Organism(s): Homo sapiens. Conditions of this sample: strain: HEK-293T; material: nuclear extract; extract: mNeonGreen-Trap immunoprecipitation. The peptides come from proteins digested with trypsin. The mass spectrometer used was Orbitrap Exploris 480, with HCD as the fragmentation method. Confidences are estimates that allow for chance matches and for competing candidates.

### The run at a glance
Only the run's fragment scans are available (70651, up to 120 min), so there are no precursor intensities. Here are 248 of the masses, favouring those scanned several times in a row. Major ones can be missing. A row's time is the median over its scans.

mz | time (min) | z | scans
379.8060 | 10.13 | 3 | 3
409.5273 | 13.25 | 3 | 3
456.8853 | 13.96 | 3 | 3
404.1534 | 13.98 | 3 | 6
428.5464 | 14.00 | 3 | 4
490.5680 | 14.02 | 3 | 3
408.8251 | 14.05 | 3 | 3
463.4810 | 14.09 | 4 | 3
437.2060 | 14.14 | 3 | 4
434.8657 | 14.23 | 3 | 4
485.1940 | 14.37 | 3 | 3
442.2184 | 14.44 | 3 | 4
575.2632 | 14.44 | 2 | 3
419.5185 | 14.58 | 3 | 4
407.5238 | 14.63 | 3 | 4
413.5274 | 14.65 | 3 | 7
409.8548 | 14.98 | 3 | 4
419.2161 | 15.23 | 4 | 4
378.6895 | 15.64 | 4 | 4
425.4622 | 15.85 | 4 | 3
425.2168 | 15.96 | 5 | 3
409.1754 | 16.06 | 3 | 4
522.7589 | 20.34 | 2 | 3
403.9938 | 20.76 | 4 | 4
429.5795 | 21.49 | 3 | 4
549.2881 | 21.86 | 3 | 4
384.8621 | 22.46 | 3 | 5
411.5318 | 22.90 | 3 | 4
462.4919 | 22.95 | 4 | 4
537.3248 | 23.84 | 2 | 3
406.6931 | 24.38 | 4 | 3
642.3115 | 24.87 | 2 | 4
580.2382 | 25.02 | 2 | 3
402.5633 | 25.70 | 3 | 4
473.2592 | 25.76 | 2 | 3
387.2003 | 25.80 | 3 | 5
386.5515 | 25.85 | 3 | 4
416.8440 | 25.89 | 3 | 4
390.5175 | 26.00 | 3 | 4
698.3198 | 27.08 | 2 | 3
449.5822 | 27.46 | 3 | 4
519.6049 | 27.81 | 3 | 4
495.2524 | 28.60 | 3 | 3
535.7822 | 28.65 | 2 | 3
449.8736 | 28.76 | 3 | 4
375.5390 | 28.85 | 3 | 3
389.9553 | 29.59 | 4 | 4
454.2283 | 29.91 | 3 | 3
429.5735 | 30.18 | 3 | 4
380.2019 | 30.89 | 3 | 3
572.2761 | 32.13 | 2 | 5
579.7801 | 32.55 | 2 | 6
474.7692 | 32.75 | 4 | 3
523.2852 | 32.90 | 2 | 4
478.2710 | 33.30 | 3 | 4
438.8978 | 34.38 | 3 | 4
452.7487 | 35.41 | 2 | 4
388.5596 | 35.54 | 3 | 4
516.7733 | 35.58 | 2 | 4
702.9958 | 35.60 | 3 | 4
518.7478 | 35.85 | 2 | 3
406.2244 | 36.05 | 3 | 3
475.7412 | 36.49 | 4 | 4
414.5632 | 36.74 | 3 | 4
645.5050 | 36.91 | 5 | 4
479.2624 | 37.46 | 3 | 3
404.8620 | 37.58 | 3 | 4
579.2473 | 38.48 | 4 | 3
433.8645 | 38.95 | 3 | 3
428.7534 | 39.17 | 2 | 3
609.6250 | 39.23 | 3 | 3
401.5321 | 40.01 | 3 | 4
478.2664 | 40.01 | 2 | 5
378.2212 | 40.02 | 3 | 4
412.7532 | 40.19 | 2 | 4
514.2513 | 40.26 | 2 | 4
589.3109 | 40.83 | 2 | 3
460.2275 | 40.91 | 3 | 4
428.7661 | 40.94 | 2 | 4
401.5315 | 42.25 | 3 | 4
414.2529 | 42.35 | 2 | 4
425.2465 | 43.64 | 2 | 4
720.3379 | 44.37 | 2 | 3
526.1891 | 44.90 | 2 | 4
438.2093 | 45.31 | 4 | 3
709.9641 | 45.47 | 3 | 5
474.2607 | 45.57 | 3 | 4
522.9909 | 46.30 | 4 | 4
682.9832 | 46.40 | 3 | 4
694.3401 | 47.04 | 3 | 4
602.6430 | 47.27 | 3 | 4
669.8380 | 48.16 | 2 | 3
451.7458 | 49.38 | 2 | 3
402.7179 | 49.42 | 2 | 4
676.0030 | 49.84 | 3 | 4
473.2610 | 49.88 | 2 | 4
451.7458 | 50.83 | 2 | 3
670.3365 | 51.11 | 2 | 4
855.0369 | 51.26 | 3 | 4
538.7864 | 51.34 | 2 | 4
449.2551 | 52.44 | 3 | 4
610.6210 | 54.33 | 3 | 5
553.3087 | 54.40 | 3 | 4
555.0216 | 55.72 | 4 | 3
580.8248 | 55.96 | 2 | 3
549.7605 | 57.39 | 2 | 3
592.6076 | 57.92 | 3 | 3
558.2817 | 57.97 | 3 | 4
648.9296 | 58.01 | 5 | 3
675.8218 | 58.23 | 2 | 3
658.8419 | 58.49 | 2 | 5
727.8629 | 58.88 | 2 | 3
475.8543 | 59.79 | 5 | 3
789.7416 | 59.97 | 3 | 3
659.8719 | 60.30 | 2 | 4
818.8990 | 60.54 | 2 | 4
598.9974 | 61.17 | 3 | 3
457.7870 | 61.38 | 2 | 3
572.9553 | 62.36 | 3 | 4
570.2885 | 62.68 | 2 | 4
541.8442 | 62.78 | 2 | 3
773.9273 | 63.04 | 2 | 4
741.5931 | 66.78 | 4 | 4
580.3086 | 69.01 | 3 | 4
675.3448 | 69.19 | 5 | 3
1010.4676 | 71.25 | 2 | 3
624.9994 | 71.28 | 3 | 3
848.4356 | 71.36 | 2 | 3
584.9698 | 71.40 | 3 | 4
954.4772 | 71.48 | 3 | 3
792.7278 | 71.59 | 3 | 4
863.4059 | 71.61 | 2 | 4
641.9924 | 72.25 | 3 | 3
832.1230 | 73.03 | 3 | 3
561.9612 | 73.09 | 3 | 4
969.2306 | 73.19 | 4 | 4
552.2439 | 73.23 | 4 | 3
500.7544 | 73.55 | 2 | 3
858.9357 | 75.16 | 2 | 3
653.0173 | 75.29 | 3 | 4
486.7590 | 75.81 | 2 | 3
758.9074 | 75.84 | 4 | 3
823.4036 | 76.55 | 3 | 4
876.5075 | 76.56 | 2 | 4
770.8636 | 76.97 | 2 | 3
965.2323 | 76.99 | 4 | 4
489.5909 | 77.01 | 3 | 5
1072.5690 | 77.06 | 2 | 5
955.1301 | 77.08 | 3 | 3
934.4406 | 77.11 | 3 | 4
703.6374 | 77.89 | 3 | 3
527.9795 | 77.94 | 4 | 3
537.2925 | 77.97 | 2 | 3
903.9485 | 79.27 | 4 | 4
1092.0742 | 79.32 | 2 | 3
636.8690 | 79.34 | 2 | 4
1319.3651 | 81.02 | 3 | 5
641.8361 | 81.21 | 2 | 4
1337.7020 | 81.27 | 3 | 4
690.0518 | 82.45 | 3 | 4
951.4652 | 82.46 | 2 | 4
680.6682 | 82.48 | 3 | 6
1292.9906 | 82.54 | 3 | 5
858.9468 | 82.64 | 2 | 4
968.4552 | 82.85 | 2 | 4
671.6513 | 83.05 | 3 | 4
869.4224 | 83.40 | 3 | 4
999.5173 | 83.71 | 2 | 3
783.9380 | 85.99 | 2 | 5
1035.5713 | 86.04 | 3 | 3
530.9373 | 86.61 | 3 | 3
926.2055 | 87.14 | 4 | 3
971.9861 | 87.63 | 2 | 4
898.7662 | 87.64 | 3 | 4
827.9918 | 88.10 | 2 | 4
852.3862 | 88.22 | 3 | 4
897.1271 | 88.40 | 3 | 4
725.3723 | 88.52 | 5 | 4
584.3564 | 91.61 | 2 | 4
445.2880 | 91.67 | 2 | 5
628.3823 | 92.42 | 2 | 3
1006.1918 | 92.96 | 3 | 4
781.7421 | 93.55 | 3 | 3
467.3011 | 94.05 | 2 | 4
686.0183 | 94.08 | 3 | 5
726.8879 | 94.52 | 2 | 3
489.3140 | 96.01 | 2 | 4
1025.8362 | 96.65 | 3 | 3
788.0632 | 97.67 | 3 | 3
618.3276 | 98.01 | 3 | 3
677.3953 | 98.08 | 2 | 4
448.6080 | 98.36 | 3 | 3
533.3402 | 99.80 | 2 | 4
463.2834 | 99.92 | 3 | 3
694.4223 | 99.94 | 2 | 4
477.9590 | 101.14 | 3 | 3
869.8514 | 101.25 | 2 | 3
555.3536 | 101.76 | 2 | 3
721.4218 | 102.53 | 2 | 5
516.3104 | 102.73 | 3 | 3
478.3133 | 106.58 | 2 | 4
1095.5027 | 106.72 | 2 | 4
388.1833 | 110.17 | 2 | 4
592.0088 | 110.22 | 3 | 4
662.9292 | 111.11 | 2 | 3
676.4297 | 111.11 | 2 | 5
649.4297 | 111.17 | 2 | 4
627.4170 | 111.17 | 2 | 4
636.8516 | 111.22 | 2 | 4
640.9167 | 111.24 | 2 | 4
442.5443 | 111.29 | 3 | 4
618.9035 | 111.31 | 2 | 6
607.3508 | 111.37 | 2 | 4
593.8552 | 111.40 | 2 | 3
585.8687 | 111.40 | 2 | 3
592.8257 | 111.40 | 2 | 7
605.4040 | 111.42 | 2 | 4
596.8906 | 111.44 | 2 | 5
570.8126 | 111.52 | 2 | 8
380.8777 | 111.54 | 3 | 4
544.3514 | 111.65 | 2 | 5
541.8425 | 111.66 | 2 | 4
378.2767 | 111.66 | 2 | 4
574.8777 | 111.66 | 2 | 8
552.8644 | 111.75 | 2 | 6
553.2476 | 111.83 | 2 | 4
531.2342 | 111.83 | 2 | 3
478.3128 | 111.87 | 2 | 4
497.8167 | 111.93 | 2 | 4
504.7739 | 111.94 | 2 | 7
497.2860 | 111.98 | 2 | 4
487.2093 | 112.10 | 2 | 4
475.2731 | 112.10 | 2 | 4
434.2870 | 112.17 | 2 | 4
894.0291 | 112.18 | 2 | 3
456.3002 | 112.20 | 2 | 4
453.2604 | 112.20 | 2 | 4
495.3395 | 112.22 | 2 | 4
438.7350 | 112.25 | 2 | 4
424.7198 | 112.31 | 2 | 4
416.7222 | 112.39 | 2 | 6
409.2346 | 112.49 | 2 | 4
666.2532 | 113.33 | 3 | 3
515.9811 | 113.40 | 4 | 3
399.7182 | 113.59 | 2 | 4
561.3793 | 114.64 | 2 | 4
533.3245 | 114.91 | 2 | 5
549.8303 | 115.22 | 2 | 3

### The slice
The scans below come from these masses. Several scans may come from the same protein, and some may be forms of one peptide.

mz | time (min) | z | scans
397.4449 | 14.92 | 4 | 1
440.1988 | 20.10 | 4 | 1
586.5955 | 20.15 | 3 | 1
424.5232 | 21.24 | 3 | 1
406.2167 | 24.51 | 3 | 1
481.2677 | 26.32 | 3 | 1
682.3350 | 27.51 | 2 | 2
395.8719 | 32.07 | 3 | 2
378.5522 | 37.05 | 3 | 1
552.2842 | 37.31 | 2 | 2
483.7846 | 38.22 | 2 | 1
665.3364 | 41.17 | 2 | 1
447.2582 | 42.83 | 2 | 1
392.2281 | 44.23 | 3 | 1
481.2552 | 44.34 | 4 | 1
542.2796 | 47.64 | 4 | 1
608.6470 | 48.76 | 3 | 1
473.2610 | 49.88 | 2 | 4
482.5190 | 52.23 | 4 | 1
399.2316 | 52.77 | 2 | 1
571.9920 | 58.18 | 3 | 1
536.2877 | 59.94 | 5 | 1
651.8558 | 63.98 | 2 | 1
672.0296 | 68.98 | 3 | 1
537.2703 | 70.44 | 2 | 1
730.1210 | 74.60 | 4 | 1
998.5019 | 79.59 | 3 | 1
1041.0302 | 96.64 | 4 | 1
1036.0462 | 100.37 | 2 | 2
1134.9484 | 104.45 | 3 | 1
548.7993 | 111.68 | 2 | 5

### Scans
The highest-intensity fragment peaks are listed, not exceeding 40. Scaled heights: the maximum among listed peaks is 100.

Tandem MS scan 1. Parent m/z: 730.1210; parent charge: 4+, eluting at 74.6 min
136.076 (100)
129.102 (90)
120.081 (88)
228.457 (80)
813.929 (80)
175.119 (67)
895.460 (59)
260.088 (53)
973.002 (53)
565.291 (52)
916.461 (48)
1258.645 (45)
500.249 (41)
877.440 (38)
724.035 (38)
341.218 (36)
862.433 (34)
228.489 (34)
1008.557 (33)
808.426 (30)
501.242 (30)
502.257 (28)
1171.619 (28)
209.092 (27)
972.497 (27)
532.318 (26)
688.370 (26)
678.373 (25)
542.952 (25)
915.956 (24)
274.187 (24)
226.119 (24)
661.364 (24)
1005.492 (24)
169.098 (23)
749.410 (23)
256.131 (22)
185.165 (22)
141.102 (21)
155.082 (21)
Peak labels: 175.119 is y1, 532.318 is y5, 661.364 is y6, 808.426 is y7, 895.460 is y8, 1008.557 is y9, 1171.619 is y10, 1258.645 is y11, 813.929 is y15²⁺, 542.952 is y15³⁺, 260.088 is b3, 862.433 is b8, 877.440 is y8-H2O, 501.242 is b10-NH3²⁺, 141.102 is internal-PA-CO, 169.098 is internal-PA, 256.131 is internal-PAS, 120.081 is imm. F, 136.076 is imm. Y
Sequences that fit:
#1 SGDIFKVDVGGSEPASLSYLSFEGATKR (good, 90%)

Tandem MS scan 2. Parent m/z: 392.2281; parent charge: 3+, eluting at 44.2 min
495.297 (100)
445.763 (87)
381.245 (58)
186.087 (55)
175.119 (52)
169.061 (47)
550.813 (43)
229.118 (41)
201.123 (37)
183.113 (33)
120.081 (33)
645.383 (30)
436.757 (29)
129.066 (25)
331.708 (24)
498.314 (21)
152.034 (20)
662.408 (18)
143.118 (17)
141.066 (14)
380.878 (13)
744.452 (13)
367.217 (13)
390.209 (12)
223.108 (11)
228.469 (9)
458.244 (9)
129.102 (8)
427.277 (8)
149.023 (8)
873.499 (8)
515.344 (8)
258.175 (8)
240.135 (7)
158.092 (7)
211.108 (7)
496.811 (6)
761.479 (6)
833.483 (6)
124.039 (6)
Peak labels: 175.119 is y1, 515.344 is y4, 258.175 is y4²⁺, 662.408 is y5, 331.708 is y5²⁺, 761.479 is y6, 381.245 is y6²⁺, 445.763 is y7²⁺, 495.297 is y8²⁺, 186.087 is b2, 427.277 is y3-NH3, 498.314 is y4-NH3, 645.383 is y5-NH3, 744.452 is y6-NH3, 873.499 is y7-NH3, 436.757 is y7-H2O²⁺, 550.813 is y9-NH3²⁺, 169.061 is b2-NH3, 158.092 is a2, 201.123 is internal-VE-CO, 211.108 is internal-VE-H2O, 229.118 is internal-VE, 120.081 is imm. F
Sequences that fit:
#1 GQVEVFALRR (firm, 99%)

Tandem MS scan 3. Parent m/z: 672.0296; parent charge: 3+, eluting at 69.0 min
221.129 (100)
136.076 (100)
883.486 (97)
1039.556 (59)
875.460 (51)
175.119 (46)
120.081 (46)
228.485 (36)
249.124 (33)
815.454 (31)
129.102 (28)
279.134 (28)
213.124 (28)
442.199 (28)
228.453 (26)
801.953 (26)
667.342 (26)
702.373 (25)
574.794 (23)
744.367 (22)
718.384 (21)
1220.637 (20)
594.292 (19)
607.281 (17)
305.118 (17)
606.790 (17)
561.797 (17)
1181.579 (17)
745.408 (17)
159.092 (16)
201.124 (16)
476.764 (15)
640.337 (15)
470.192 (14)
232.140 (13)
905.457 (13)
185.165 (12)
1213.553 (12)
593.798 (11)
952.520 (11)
Peak labels: 175.119 is y1, 667.342 is y5, 1220.637 is y11, 745.408 is y13²⁺, 801.953 is y14²⁺, 883.486 is y15²⁺, 249.124 is b2, 221.129 is a2, 201.124 is internal-IS, 120.081 is imm. F, 136.076 is imm. Y
Sequences that fit:
#1 TFYLIRPASANISLYER (good, 90%)

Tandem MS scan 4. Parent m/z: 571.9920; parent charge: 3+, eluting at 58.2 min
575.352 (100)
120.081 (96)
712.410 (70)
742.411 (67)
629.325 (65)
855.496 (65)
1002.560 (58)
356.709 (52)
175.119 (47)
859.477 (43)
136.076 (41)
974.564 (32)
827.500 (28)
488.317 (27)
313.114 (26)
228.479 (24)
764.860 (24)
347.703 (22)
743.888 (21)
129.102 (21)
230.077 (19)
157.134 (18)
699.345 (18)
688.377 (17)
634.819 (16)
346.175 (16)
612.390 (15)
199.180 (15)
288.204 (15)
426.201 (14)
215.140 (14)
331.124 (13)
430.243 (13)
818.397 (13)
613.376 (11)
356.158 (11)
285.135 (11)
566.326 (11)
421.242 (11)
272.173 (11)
Peak labels: 175.119 is y1, 288.204 is y2, 488.317 is y4, 575.352 is y5, 712.410 is y6, 356.709 is y6²⁺, 859.477 is y7, 430.243 is y7²⁺, 629.325 is b5, 742.411 is b6, 855.496 is b7, 1002.560 is b8, 347.703 is y6-H2O²⁺, 421.242 is y7-H2O²⁺, 827.500 is a7, 974.564 is a8, 285.135 is internal-FH, 120.081 is imm. F
Sequences that fit:
#1 LRETEILFHSSLLR (firm, 99%)

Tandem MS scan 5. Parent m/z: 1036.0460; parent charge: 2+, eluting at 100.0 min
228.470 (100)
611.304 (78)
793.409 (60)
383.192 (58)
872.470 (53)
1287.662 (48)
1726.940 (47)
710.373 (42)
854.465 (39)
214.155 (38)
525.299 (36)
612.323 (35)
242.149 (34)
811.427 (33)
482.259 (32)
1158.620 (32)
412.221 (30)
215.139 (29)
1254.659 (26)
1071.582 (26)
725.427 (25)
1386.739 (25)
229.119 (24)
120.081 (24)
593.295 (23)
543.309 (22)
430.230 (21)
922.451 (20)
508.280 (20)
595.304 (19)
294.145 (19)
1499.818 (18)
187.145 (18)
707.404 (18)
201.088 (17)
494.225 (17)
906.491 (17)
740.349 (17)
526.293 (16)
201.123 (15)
Peak labels: 242.149 is b2, 430.230 is b4, 543.309 is b5, 872.470 is b8, 1254.659 is b12, 412.221 is b4-H2O, 525.299 is b5-H2O, 526.293 is b5-NH3, 612.323 is b6-H2O, 725.427 is b7-H2O, 854.465 is b8-H2O, 214.155 is a2, 383.192 is internal-EPGV, 482.259 is internal-PGVEV, 611.304 is internal-PGVEVE
Sequences that fit:
#1 QITSISIEPGVEVEVTIADA (good, 90%)

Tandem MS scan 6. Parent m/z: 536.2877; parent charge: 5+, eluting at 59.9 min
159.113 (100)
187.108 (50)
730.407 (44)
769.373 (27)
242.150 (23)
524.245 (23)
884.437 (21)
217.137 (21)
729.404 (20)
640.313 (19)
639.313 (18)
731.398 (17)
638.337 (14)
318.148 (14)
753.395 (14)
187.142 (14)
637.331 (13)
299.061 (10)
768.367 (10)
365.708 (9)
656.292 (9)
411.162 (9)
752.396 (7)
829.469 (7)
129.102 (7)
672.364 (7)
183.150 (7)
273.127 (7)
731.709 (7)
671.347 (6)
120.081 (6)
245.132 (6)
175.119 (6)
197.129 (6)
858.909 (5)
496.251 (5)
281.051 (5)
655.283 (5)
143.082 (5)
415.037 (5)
Peak labels: 175.119 is y1, 187.108 is b2, 159.113 is a2
Sequences that fit:
#1 SVLSVPNKDVVHMQNDVERLEIR (tentative, 60%)

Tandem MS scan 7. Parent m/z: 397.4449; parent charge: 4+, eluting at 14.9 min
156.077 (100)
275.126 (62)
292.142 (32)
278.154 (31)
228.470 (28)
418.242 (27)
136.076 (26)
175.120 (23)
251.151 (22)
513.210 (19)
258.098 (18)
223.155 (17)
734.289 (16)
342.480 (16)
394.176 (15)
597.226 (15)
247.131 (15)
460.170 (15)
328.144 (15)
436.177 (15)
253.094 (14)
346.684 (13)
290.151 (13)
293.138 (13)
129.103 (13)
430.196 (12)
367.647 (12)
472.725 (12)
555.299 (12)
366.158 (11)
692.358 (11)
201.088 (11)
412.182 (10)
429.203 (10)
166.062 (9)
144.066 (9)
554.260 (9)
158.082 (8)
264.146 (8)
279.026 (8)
Peak labels: 175.120 is y1, 290.151 is y2, 418.242 is y3, 555.299 is y4, 278.154 is y4²⁺, 692.358 is y5, 346.684 is y5²⁺, 472.725 is y7²⁺, 554.260 is y8²⁺, 251.151 is b2, 223.155 is a2, 136.076 is imm. Y
Sequences that fit:
#1 HLTQYHDHHKDR (firm, 99%)

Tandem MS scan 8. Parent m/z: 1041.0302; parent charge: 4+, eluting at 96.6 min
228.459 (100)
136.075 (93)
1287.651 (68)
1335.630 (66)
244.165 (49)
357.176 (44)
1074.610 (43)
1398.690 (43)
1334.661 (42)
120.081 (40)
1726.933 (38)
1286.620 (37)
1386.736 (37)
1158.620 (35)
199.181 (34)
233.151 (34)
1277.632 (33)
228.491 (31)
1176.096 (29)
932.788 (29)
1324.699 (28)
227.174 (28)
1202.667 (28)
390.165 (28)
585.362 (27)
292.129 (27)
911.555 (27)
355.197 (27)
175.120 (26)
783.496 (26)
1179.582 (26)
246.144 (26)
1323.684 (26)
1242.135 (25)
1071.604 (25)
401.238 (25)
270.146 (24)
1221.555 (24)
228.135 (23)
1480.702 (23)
Peak labels: 244.165 is y2, 585.362 is y5, 783.496 is y7, 911.555 is y8, 1074.610 is y9, 1202.667 is y10, 227.174 is b2, 1176.096 is b19²⁺, 1334.661 is b22²⁺, 1398.690 is b23²⁺, 932.788 is b23³⁺, 355.197 is y3-H2O, 199.181 is a2, 120.081 is imm. F, 136.075 is imm. Y
Sequences that fit:
#1 ILVLDDTNHERERLEQLFEMADQYQYQVVLVEPK (good, 90%)

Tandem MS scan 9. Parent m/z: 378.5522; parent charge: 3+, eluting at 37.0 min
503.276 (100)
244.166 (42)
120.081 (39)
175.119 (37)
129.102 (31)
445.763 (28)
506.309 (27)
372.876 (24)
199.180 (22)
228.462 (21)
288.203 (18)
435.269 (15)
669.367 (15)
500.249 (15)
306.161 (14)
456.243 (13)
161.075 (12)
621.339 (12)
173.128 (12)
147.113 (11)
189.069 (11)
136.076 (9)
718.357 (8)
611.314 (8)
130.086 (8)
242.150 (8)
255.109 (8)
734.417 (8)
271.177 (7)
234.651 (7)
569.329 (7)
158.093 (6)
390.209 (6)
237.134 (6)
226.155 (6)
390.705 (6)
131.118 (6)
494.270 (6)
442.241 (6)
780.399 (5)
Peak labels: 175.119 is y1, 288.203 is y2, 435.269 is y3, 506.309 is y4, 621.339 is y5, 734.417 is y6, 445.763 is y7²⁺, 503.276 is y8²⁺, 158.093 is y1-NH3, 271.177 is y2-NH3, 494.270 is y8-H2O²⁺, 611.314 is b5-NH3, 306.161 is b5-NH3²⁺, 372.876 is parent-NH3³⁺, 500.249 is internal-DRID, 120.081 is imm. F
Sequences that fit:
#1 KDRIDAFLR (firm, 99%)

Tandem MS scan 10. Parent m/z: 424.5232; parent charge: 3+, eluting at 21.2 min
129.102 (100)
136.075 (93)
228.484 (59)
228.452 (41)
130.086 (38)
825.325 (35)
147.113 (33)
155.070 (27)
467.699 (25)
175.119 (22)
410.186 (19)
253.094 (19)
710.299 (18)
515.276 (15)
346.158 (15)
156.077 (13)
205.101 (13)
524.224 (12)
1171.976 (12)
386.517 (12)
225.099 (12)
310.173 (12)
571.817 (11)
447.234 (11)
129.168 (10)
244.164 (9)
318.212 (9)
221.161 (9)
Peak labels: 147.113 is y1, 310.173 is y2, 447.234 is y3, 253.094 is b2, 205.101 is b3²⁺, 524.224 is b4, 710.299 is b5, 825.325 is b6, 129.102 is y1-H2O, 130.086 is y1-NH3, 225.099 is a2, 136.075 is imm. Y
Sequences that fit:
#1 DHRDWDHYK (firm, 99%)

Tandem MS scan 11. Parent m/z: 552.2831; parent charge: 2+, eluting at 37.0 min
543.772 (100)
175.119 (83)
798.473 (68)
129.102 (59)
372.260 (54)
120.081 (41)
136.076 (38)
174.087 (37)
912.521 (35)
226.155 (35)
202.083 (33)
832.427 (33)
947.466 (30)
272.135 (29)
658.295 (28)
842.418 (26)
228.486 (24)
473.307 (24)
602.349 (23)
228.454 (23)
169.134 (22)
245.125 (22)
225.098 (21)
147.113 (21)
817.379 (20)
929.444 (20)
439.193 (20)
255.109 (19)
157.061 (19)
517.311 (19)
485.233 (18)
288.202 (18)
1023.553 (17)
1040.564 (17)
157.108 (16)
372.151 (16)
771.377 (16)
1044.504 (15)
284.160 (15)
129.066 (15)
Peak labels: 175.119 is y1, 517.311 is y5, 832.427 is y7, 947.466 is y8, 272.135 is b2, 658.295 is b5, 771.377 is b6, 842.418 is b7, 929.444 is b8, 157.108 is y1-H2O, 245.125 is y2-NH3, 255.109 is b2-NH3, 543.772 is parent-NH3²⁺
Sequences that fit:
#1 RDWEAIASR (firm, 99%)
Another precursor seems to contribute: NSSTIIQNPVETPKK [z=3] - 147.113 is y1, 202.083 is b2, 372.260 is y3, 473.307 is y4, 602.349 is y5, 798.473 is y7, 912.521 is y8

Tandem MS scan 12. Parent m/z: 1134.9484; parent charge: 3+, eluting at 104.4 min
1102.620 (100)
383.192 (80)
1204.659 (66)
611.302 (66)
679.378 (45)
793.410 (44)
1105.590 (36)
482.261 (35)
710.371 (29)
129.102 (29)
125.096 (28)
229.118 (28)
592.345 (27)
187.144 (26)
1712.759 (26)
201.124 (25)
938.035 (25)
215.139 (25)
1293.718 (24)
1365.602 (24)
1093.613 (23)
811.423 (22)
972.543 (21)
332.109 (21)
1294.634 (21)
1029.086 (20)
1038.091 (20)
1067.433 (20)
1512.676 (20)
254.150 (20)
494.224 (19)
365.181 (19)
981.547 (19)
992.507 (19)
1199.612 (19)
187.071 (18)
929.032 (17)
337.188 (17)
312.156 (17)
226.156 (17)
Peak labels: 1199.612 is y12, 592.345 is b5, 679.378 is b6, 992.507 is b9, 1105.590 is b10, 1204.659 is b11, 938.035 is b17²⁺, 981.547 is b18²⁺, 1038.091 is b19²⁺, 1102.620 is b20²⁺, 1293.718 is b24²⁺, 187.071 is y2-H2O, 929.032 is b17-H2O²⁺, 972.543 is b18-H2O²⁺, 1029.086 is b19-H2O²⁺, 1093.613 is b20-H2O²⁺, 187.144 is internal-IT-CO, 201.124 is internal-SI, 215.139 is internal-IT, 229.118 is internal-ID, 254.150 is internal-PGV, 383.192 is internal-EPGV, 482.261 is internal-PGVEV, 611.302 is internal-PGVEVE
Sequences that fit:
#1 LIDLHSPSEIVKQITSISIEPGVEVEVTIADA (good, 90%)

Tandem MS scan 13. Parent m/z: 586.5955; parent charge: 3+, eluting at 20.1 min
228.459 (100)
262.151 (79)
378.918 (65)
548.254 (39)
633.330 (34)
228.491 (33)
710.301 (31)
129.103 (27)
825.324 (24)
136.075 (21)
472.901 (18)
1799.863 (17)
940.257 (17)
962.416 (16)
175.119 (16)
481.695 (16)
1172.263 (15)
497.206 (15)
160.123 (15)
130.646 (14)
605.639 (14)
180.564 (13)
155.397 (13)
Against scan 10, the neutral mass is about 486.22 Da heavier. The peaks in common include scan 10's b5 and b6. Shifted by that mass: scan 10's y1 to 633.330 (y5 here).
Peak labels: 175.119 is y1, 262.151 is y2, 633.330 is y5, 548.254 is y12³⁺, 710.301 is b5, 825.324 is b6, 481.695 is b7²⁺, 136.075 is imm. Y
Sequences that fit:
#1 DHRDWDHYKQDSR (firm, 99%)

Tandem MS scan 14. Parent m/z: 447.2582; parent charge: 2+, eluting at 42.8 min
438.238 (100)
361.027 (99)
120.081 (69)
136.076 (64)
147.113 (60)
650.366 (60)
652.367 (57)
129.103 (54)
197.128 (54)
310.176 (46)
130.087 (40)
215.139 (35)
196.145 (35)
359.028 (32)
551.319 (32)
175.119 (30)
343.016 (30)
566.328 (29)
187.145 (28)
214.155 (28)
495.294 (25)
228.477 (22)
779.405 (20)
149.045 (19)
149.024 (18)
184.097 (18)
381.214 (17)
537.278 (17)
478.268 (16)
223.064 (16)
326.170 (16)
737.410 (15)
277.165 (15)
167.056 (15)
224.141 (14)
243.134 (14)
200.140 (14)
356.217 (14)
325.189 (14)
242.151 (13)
Peak labels: 147.113 is y1, 310.176 is y2, 381.214 is y3, 438.238 is y4, 551.319 is y5, 652.367 is y6, 242.151 is b2, 129.103 is y1-H2O, 130.087 is y1-NH3, 224.141 is b2-H2O, 325.189 is b3-H2O, 326.170 is b3-NH3, 495.294 is b5-H2O, 566.328 is b6-H2O, 214.155 is a2, 187.145 is internal-LT-CO, 197.128 is internal-LT-H2O, 215.139 is internal-LT, 136.076 is imm. Y
Sequences that fit:
#1 QLTLGAYK (firm, 99%)

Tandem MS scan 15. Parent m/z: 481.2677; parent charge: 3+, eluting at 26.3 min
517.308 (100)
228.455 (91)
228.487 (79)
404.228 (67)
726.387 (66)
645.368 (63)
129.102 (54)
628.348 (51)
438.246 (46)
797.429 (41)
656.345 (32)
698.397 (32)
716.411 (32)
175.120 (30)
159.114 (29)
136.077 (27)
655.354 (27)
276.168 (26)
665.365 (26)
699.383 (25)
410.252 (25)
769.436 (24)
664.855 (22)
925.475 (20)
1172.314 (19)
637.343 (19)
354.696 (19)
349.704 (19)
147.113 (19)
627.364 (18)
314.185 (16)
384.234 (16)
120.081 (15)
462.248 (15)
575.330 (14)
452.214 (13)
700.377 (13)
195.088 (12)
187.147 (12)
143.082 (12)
Peak labels: 175.120 is y1, 276.168 is y2, 404.228 is y3, 517.308 is y4, 645.368 is y5, 716.411 is y6, 664.855 is y12²⁺, 384.234 is b3, 655.354 is b6, 726.387 is b7, 797.429 is b8, 925.475 is b9, 627.364 is y5-H2O, 628.348 is y5-NH3, 314.185 is y5-H2O²⁺, 698.397 is y6-H2O, 699.383 is y6-NH3, 349.704 is y6-H2O²⁺, 769.436 is y7-H2O, 656.345 is y12-NH3²⁺, 637.343 is b6-H2O, 354.696 is b7-H2O²⁺, 143.082 is internal-AA
Sequences that fit:
#1 LNRPSSAAQLQTR (firm, 99%)

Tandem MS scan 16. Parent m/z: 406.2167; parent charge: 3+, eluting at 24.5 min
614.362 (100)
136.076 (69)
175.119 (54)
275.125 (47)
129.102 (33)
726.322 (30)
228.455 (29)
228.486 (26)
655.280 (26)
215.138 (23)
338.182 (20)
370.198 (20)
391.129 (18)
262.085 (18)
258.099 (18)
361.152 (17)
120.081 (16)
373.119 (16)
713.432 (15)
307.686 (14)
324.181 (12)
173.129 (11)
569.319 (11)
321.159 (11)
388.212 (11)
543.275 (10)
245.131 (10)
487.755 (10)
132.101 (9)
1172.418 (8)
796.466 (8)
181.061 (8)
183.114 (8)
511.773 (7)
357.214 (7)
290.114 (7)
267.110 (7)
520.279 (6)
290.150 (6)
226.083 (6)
Peak labels: 175.119 is y1, 290.150 is y2, 614.362 is y5, 307.686 is y5²⁺, 713.432 is y6, 487.755 is y8²⁺, 796.466 is y7-CH4SO, 543.275 is y9-H2O²⁺, 215.138 is a2, 361.152 is internal-NM[Oxidation]V, 373.119 is internal-ENM[Oxidation]-H2O, 391.129 is internal-ENM[Oxidation]
Sequences that fit:
#1 IENM[Oxidation]VPVKDR (firm, 99%)

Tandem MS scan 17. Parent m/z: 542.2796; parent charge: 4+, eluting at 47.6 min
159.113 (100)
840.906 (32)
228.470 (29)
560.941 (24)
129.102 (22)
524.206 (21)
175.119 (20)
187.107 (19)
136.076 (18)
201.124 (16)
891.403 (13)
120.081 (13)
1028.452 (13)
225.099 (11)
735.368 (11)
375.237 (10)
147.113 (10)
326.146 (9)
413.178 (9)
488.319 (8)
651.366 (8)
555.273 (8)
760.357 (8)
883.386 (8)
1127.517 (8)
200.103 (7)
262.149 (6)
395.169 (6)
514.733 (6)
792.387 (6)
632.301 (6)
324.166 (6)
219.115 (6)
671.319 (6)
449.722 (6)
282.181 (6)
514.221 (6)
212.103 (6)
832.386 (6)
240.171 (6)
Peak labels: 175.119 is y1, 632.301 is y5, 760.357 is y6, 891.403 is y7, 1028.452 is y8, 514.733 is y8²⁺, 1127.517 is y9, 671.319 is y11²⁺, 735.368 is y12²⁺, 792.387 is y13²⁺, 840.906 is y14²⁺, 560.941 is y14³⁺, 187.107 is b2, 832.386 is y14-NH3²⁺, 282.181 is b3-H2O, 159.113 is a2, 201.124 is internal-LS, 212.103 is internal-PN
Sequences that fit:
#1 SVLSVPNKDVVHMQNDVER (firm, 99%)

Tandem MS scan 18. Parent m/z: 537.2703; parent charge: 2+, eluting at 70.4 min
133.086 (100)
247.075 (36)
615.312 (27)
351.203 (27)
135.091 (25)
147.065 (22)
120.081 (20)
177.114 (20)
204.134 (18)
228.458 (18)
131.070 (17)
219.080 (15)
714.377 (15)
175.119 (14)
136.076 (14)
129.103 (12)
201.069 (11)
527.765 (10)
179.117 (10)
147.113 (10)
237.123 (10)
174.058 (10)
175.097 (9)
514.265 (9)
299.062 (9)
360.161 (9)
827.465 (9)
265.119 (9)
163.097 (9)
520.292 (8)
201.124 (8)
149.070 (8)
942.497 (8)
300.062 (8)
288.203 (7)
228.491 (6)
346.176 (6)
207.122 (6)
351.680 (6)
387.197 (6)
Peak labels: 147.113 is y1, 204.134 is y2, 351.203 is y3, 514.265 is y4, 615.312 is y5, 714.377 is y6, 827.465 is y7, 942.497 is y8, 247.075 is b2, 360.161 is b3, 129.103 is y1-H2O, 219.080 is a2, 120.081 is imm. F, 136.076 is imm. Y
Sequences that fit:
#1 MDLVTYFGK (firm, 99%)

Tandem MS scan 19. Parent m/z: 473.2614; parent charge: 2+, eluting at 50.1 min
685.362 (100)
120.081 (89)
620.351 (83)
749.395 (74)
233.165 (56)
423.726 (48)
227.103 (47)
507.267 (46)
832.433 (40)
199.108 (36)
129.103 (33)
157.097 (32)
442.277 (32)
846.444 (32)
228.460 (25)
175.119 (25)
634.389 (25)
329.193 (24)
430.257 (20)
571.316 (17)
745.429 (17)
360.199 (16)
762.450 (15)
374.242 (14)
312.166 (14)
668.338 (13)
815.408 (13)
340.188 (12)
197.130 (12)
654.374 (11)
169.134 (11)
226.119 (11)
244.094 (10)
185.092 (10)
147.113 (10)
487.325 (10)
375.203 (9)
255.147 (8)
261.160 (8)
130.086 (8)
Peak labels: 175.119 is y1, 360.199 is y3, 507.267 is y4, 620.351 is y5, 749.395 is y6, 375.203 is y6²⁺, 846.444 is y7, 423.726 is y7²⁺, 197.130 is b2, 169.134 is a2, 340.188 is internal-PEL, 120.081 is imm. F
Sequences that fit:
#1 VPELFANR (good, 95%)

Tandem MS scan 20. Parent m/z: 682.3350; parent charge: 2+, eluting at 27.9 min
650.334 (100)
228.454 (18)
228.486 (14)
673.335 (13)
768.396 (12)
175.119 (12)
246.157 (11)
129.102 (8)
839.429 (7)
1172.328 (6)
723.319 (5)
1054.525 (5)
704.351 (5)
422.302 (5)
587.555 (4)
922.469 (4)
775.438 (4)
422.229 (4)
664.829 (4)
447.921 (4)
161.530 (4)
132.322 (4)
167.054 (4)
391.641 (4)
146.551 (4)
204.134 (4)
Peak labels: -
Sequences that fit: unidentified

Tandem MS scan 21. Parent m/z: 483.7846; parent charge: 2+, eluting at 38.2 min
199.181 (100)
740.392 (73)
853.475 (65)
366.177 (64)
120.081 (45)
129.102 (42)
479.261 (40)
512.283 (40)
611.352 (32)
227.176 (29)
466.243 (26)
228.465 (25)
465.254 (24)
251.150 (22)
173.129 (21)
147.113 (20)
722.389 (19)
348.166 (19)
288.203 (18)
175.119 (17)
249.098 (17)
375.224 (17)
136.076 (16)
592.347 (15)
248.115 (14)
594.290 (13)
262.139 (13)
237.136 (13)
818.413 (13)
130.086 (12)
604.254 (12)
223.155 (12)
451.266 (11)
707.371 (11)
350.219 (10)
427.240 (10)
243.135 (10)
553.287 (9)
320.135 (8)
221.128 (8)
Peak labels: 147.113 is y1, 262.139 is y2, 375.224 is y3, 512.283 is y4, 611.352 is y5, 740.392 is y6, 853.475 is y7, 427.240 is y7²⁺, 227.176 is b2, 592.347 is b5, 129.102 is y1-H2O, 130.086 is y1-NH3, 722.389 is y6-H2O, 199.181 is a2, 223.155 is internal-HI-CO, 237.136 is internal-VH, 243.135 is internal-LE, 251.150 is internal-HI, 348.166 is internal-EVH-H2O, 350.219 is internal-VHI, 366.177 is internal-EVH, 479.261 is internal-LEVH
Sequences that fit:
#1 ILEVHIDK (firm, 98%)

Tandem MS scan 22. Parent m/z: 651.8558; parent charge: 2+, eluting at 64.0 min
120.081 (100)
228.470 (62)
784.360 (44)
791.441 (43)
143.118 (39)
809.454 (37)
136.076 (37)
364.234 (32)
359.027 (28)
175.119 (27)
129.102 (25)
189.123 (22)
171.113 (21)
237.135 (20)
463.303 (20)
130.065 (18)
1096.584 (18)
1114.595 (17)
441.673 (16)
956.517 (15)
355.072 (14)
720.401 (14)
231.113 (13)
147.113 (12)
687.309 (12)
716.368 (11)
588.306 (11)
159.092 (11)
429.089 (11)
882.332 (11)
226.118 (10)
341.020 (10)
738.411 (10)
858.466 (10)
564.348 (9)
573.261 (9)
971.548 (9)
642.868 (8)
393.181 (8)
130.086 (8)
Peak labels: 189.123 is y2, 364.234 is b3, 463.303 is b4, 564.348 is b5, 738.411 is b7, 809.454 is b8, 956.517 is b9, 1114.595 is b11, 171.113 is y2-H2O, 720.401 is b7-H2O, 791.441 is b8-H2O, 1096.584 is b11-H2O, 120.081 is imm. F
Sequences that fit:
#1 LIHVTSSAFTGLG (firm, 99%)

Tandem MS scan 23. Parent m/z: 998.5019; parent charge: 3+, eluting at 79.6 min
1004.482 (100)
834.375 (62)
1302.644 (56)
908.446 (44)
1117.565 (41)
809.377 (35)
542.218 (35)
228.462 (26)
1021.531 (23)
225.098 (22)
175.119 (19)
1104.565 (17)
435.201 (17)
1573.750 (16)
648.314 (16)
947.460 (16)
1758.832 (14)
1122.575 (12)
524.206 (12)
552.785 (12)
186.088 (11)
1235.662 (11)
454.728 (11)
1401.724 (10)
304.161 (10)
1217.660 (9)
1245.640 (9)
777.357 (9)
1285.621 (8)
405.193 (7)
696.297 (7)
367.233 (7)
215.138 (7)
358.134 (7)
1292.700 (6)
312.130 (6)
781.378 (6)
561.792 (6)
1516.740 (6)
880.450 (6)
Peak labels: 175.119 is y1, 304.161 is y2, 435.201 is y3, 648.314 is y5, 777.357 is y6, 834.375 is y7, 947.460 is y8, 1004.482 is y9, 1117.565 is y10, 1302.644 is y12, 1401.724 is y13, 1516.740 is y14, 1573.750 is y15, 1758.832 is y17, 225.098 is b2, 312.130 is b3, 542.218 is b5, 696.297 is b7, 809.377 is b8, 405.193 is b8²⁺, 908.446 is b9, 454.728 is b9²⁺, 1021.531 is b10, 1122.575 is b11, 561.792 is b11²⁺, 1235.662 is b12, 1285.621 is y12-NH3, 524.206 is b5-H2O, 1104.565 is b11-H2O, 552.785 is b11-H2O²⁺, 1217.660 is b12-H2O, 781.378 is a8, 880.450 is a9, 186.088 is internal-GQ, 215.138 is internal-LT, 358.134 is internal-GQGD, 367.233 is internal-PGLV
Sequences that fit:
#1 SHSTEPGLVLTLGQGDVGQLGLGENVMER (firm, 99%)

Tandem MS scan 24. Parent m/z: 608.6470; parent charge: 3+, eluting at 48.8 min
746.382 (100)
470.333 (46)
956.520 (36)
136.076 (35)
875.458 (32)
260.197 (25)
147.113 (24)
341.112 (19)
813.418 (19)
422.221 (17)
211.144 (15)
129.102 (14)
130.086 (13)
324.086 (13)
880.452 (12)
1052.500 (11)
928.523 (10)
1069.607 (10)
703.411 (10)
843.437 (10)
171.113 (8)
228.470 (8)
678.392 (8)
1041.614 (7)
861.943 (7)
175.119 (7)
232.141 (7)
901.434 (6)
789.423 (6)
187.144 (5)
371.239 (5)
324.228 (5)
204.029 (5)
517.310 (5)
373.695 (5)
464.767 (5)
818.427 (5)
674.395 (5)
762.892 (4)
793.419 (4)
Peak labels: 175.119 is y1, 678.392 is y5, 793.419 is y6, 880.452 is y7, 762.892 is y12²⁺, 813.418 is y13²⁺, 861.943 is y14²⁺, 171.113 is a2, 136.076 is imm. Y
Sequences that fit:
#1 TPTYREPVSDYQVLR (firm, 99%)

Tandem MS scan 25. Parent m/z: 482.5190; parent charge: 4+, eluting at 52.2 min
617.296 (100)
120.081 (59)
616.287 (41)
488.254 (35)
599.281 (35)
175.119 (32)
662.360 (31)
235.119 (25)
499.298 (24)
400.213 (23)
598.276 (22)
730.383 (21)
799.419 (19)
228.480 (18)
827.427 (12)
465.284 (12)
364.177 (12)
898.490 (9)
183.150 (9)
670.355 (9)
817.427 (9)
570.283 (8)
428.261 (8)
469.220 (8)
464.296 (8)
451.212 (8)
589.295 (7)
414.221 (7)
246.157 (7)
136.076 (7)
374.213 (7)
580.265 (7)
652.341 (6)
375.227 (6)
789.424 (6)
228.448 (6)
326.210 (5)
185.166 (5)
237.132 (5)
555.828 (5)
Peak labels: 175.119 is y1, 428.261 is y4, 499.298 is y5, 662.360 is y6, 799.419 is y7, 400.213 is y7²⁺, 898.490 is y8, 555.828 is y10²⁺, 670.355 is b6, 817.427 is b7, 652.341 is b6-H2O, 789.424 is a7, 120.081 is imm. F, 136.076 is imm. Y
Sequences that fit:
#1 LSREPSFIVVHYAGPVR (firm, 99%)
Another precursor seems to contribute: HPFSFPLENQAR [z=3] - 235.119 is b2, 246.157 is y2, 374.213 is y3, 469.220 is b4, 488.254 is y4, 616.287 is b5, 617.296 is y5, 730.383 is y6

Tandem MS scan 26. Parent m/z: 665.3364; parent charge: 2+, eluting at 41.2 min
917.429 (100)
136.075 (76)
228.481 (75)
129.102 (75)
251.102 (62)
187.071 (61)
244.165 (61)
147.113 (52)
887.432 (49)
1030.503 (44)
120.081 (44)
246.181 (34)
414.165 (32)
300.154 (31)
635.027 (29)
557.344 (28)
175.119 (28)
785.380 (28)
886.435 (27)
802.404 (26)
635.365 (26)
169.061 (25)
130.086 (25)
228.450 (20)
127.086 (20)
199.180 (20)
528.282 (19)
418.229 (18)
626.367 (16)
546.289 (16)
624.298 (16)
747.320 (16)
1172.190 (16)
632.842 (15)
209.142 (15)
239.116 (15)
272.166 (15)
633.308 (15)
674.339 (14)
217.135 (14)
Peak labels: 147.113 is y1, 246.181 is y2, 418.229 is y4, 546.289 is y5, 674.339 is y6, 802.404 is y7, 917.429 is y8, 187.071 is b2, 300.154 is b3, 129.102 is y1-H2O, 130.086 is y1-NH3, 528.282 is y5-H2O, 785.380 is y7-NH3, 169.061 is b2-H2O
Sequences that fit:
#1 EGLLDQQQGDVK (firm, 99%)

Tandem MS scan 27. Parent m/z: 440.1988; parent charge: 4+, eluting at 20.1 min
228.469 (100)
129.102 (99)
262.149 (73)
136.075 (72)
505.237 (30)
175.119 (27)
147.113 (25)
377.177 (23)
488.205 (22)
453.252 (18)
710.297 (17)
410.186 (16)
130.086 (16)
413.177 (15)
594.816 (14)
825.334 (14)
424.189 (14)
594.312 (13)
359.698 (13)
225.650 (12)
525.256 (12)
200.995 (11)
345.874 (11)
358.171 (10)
Same neutral mass as scan 13, in a different charge state and at about the same time. The peaks in common include that scan's b5, b6, y1 and y2.
Peak labels: 175.119 is y1, 262.149 is y2, 377.177 is y3, 505.237 is y4, 710.297 is b5, 825.334 is b6, 488.205 is y4-NH3, 136.075 is imm. Y
Sequences that fit:
#1 DHRDWDHYKQDSR (firm, 99%)

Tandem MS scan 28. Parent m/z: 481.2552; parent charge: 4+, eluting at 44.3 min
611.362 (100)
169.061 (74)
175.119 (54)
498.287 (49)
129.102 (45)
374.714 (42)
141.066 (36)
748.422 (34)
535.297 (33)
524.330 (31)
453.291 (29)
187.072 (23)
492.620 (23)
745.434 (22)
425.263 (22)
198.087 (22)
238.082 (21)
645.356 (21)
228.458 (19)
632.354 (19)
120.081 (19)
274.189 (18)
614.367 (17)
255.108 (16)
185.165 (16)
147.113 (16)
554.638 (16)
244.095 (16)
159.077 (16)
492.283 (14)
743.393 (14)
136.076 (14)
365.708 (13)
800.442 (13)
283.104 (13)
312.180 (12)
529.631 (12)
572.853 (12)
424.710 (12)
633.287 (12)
Peak labels: 175.119 is y1, 312.180 is y2, 425.263 is y3, 524.330 is y4, 611.362 is y5, 748.422 is y6, 374.714 is y6²⁺, 572.853 is y10²⁺, 498.287 is y14³⁺, 187.072 is b2, 244.095 is b3, 365.708 is y6-H2O²⁺, 169.061 is b2-H2O, 283.104 is b4-H2O, 159.077 is a2
Sequences that fit:
#1 EGGGEGGPHLAVLHSVLHR (firm, 99%)

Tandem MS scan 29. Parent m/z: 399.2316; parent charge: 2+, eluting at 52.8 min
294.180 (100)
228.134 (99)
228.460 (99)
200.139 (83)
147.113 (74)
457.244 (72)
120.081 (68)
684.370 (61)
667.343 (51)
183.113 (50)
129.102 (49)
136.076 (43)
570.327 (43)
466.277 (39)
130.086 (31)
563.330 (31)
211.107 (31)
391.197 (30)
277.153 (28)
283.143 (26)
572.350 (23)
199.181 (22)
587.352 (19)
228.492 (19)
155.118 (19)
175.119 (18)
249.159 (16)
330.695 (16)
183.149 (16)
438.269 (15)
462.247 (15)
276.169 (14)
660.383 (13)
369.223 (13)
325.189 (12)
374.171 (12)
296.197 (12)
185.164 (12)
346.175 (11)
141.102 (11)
Peak labels: 147.113 is y1, 438.269 is y4, 457.244 is b4, 129.102 is y1-H2O, 130.086 is y1-NH3, 136.076 is imm. Y
Sequences that fit:
#1 YVPPPPK (good, 90%)

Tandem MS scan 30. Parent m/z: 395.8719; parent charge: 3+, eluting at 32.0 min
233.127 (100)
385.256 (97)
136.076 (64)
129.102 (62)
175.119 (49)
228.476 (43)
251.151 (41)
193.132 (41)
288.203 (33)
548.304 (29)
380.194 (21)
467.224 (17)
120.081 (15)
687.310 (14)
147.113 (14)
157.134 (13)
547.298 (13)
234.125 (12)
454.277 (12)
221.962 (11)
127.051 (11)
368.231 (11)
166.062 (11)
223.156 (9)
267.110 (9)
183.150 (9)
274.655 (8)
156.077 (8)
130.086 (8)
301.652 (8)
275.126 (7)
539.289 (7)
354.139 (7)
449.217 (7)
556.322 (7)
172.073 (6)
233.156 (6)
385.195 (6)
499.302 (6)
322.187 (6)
Peak labels: 175.119 is y1, 288.203 is y2, 385.256 is y3, 193.132 is y3²⁺, 499.302 is y4, 556.322 is y5, 251.151 is b2, 380.194 is b3, 467.224 is b4, 687.310 is b6, 368.231 is y3-NH3, 539.289 is y5-NH3, 449.217 is b4-H2O, 223.156 is a2, 172.073 is internal-GN, 267.110 is internal-HE, 354.139 is internal-HES, 136.076 is imm. Y
Sequences that fit:
#1 LHESYGNPLR (firm, 99%)

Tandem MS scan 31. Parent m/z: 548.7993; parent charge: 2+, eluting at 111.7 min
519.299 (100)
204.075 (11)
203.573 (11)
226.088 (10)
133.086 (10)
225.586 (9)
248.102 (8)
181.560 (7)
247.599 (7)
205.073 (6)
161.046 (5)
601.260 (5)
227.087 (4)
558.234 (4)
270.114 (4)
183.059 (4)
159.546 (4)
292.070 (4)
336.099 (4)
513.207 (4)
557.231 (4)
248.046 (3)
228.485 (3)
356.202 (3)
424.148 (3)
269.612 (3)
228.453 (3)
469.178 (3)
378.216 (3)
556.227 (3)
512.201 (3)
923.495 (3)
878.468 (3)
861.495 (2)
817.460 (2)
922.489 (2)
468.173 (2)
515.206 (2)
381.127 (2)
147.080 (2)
Peak labels: -
Sequences that fit: not identified

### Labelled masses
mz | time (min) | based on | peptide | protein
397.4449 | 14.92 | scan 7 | HLTQYHDHHKDR | CHD1
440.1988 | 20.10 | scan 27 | DHRDWDHYKQDSR | CHD1
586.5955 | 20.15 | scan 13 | DHRDWDHYKQDSR | CHD1
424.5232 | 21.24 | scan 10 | DHRDWDHYK | CHD1
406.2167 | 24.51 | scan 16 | IENM[Oxidation]VPVKDR | COX11
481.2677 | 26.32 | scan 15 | LNRPSSAAQLQTR | MYO19
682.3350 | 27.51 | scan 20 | no label | -
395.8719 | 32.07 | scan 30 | LHESYGNPLR | YEATS4
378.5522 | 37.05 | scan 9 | KDRIDAFLR | NOL6
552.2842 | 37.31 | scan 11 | RDWEAIASR | YLPM1
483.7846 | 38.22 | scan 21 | ILEVHIDK | DNAJA1
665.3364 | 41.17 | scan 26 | EGLLDQQQGDVK | URB2
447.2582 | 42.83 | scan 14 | QLTLGAYK | YEATS4
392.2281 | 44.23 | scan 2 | GQVEVFALRR | GRWD1
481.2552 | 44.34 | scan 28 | EGGGEGGPHLAVLHSVLHR | INTS5
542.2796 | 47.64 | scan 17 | SVLSVPNKDVVHMQNDVER | PHF2
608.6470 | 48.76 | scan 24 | TPTYREPVSDYQVLR | TAF8
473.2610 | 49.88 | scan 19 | VPELFANR | RCC1
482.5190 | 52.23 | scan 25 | LSREPSFIVVHYAGPVR | MYO19
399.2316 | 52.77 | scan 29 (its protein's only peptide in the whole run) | YVPPPPK | TMEM185B (rests on one peptide)
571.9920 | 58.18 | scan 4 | LRETEILFHSSLLR | NOL6
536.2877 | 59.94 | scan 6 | SVLSVPNKDVVHMQNDVERLEIR (uncertain) | PHF2, if the peptide is right
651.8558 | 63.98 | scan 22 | LIHVTSSAFTGLG | MYO19
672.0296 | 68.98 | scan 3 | TFYLIRPASANISLYER | PHF2
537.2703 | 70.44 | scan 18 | MDLVTYFGK | CNP
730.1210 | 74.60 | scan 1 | SGDIFKVDVGGSEPASLSYLSFEGATKR | EXOSC3
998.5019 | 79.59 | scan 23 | SHSTEPGLVLTLGQGDVGQLGLGENVMER | RCC1
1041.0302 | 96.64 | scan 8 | ILVLDDTNHERERLEQLFEMADQYQYQVVLVEPK | CNP
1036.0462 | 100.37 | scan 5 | QITSISIEPGVEVEVTIADA | RPS20
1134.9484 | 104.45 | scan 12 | LIDLHSPSEIVKQITSISIEPGVEVEVTIADA | RPS20
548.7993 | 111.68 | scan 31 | no label | -

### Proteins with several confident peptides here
- Scans 3 and 17: 2 peptides of Lysine-specific demethylase PHF2 (PHF2, O75151). These scans cover residues 267-283 and 570-588 of its 1096 residues. Scan 6 may belong here too.
- Scans 4 and 9: 2 peptides of Nucleolar protein 6 (NOL6, Q9H6R4). These scans cover residues 72-85 and 102-110 of its 1146 residues.
- Scans 5 and 12: 2 peptides of Small ribosomal subunit protein uS10 (RPS20, P60866). These scans cover residues 88-119 of its 119 residues.
- Scans 7, 10, 13 and 27: 3 peptides of Chromodomain-helicase-DNA-binding protein 1 (CHD1, O14646). These scans cover residues 1549-1560 and 1584-1596 of its 1710 residues.
- Scans 8 and 18: 2 peptides of 2',3'-cyclic-nucleotide 3'-phosphodiesterase (CNP, P09543). These scans cover residues 118-151 and 236-244 of its 421 residues.
- Scans 14 and 30: 2 peptides of YEATS domain-containing protein 4 (YEATS4, O95619). These scans cover residues 70-79 and 160-167 of its 227 residues.
- Scans 15, 22 and 25: 3 peptides of Unconventional myosin-XIX (MYO19, Q96H55). These scans cover residues 493-505, 521-537 and 958-970 of its 970 residues.
- Scans 19 and 23: 2 peptides of Regulator of chromosome condensation (RCC1, P18754). These scans cover residues 29-57 and 207-214 of its 421 residues.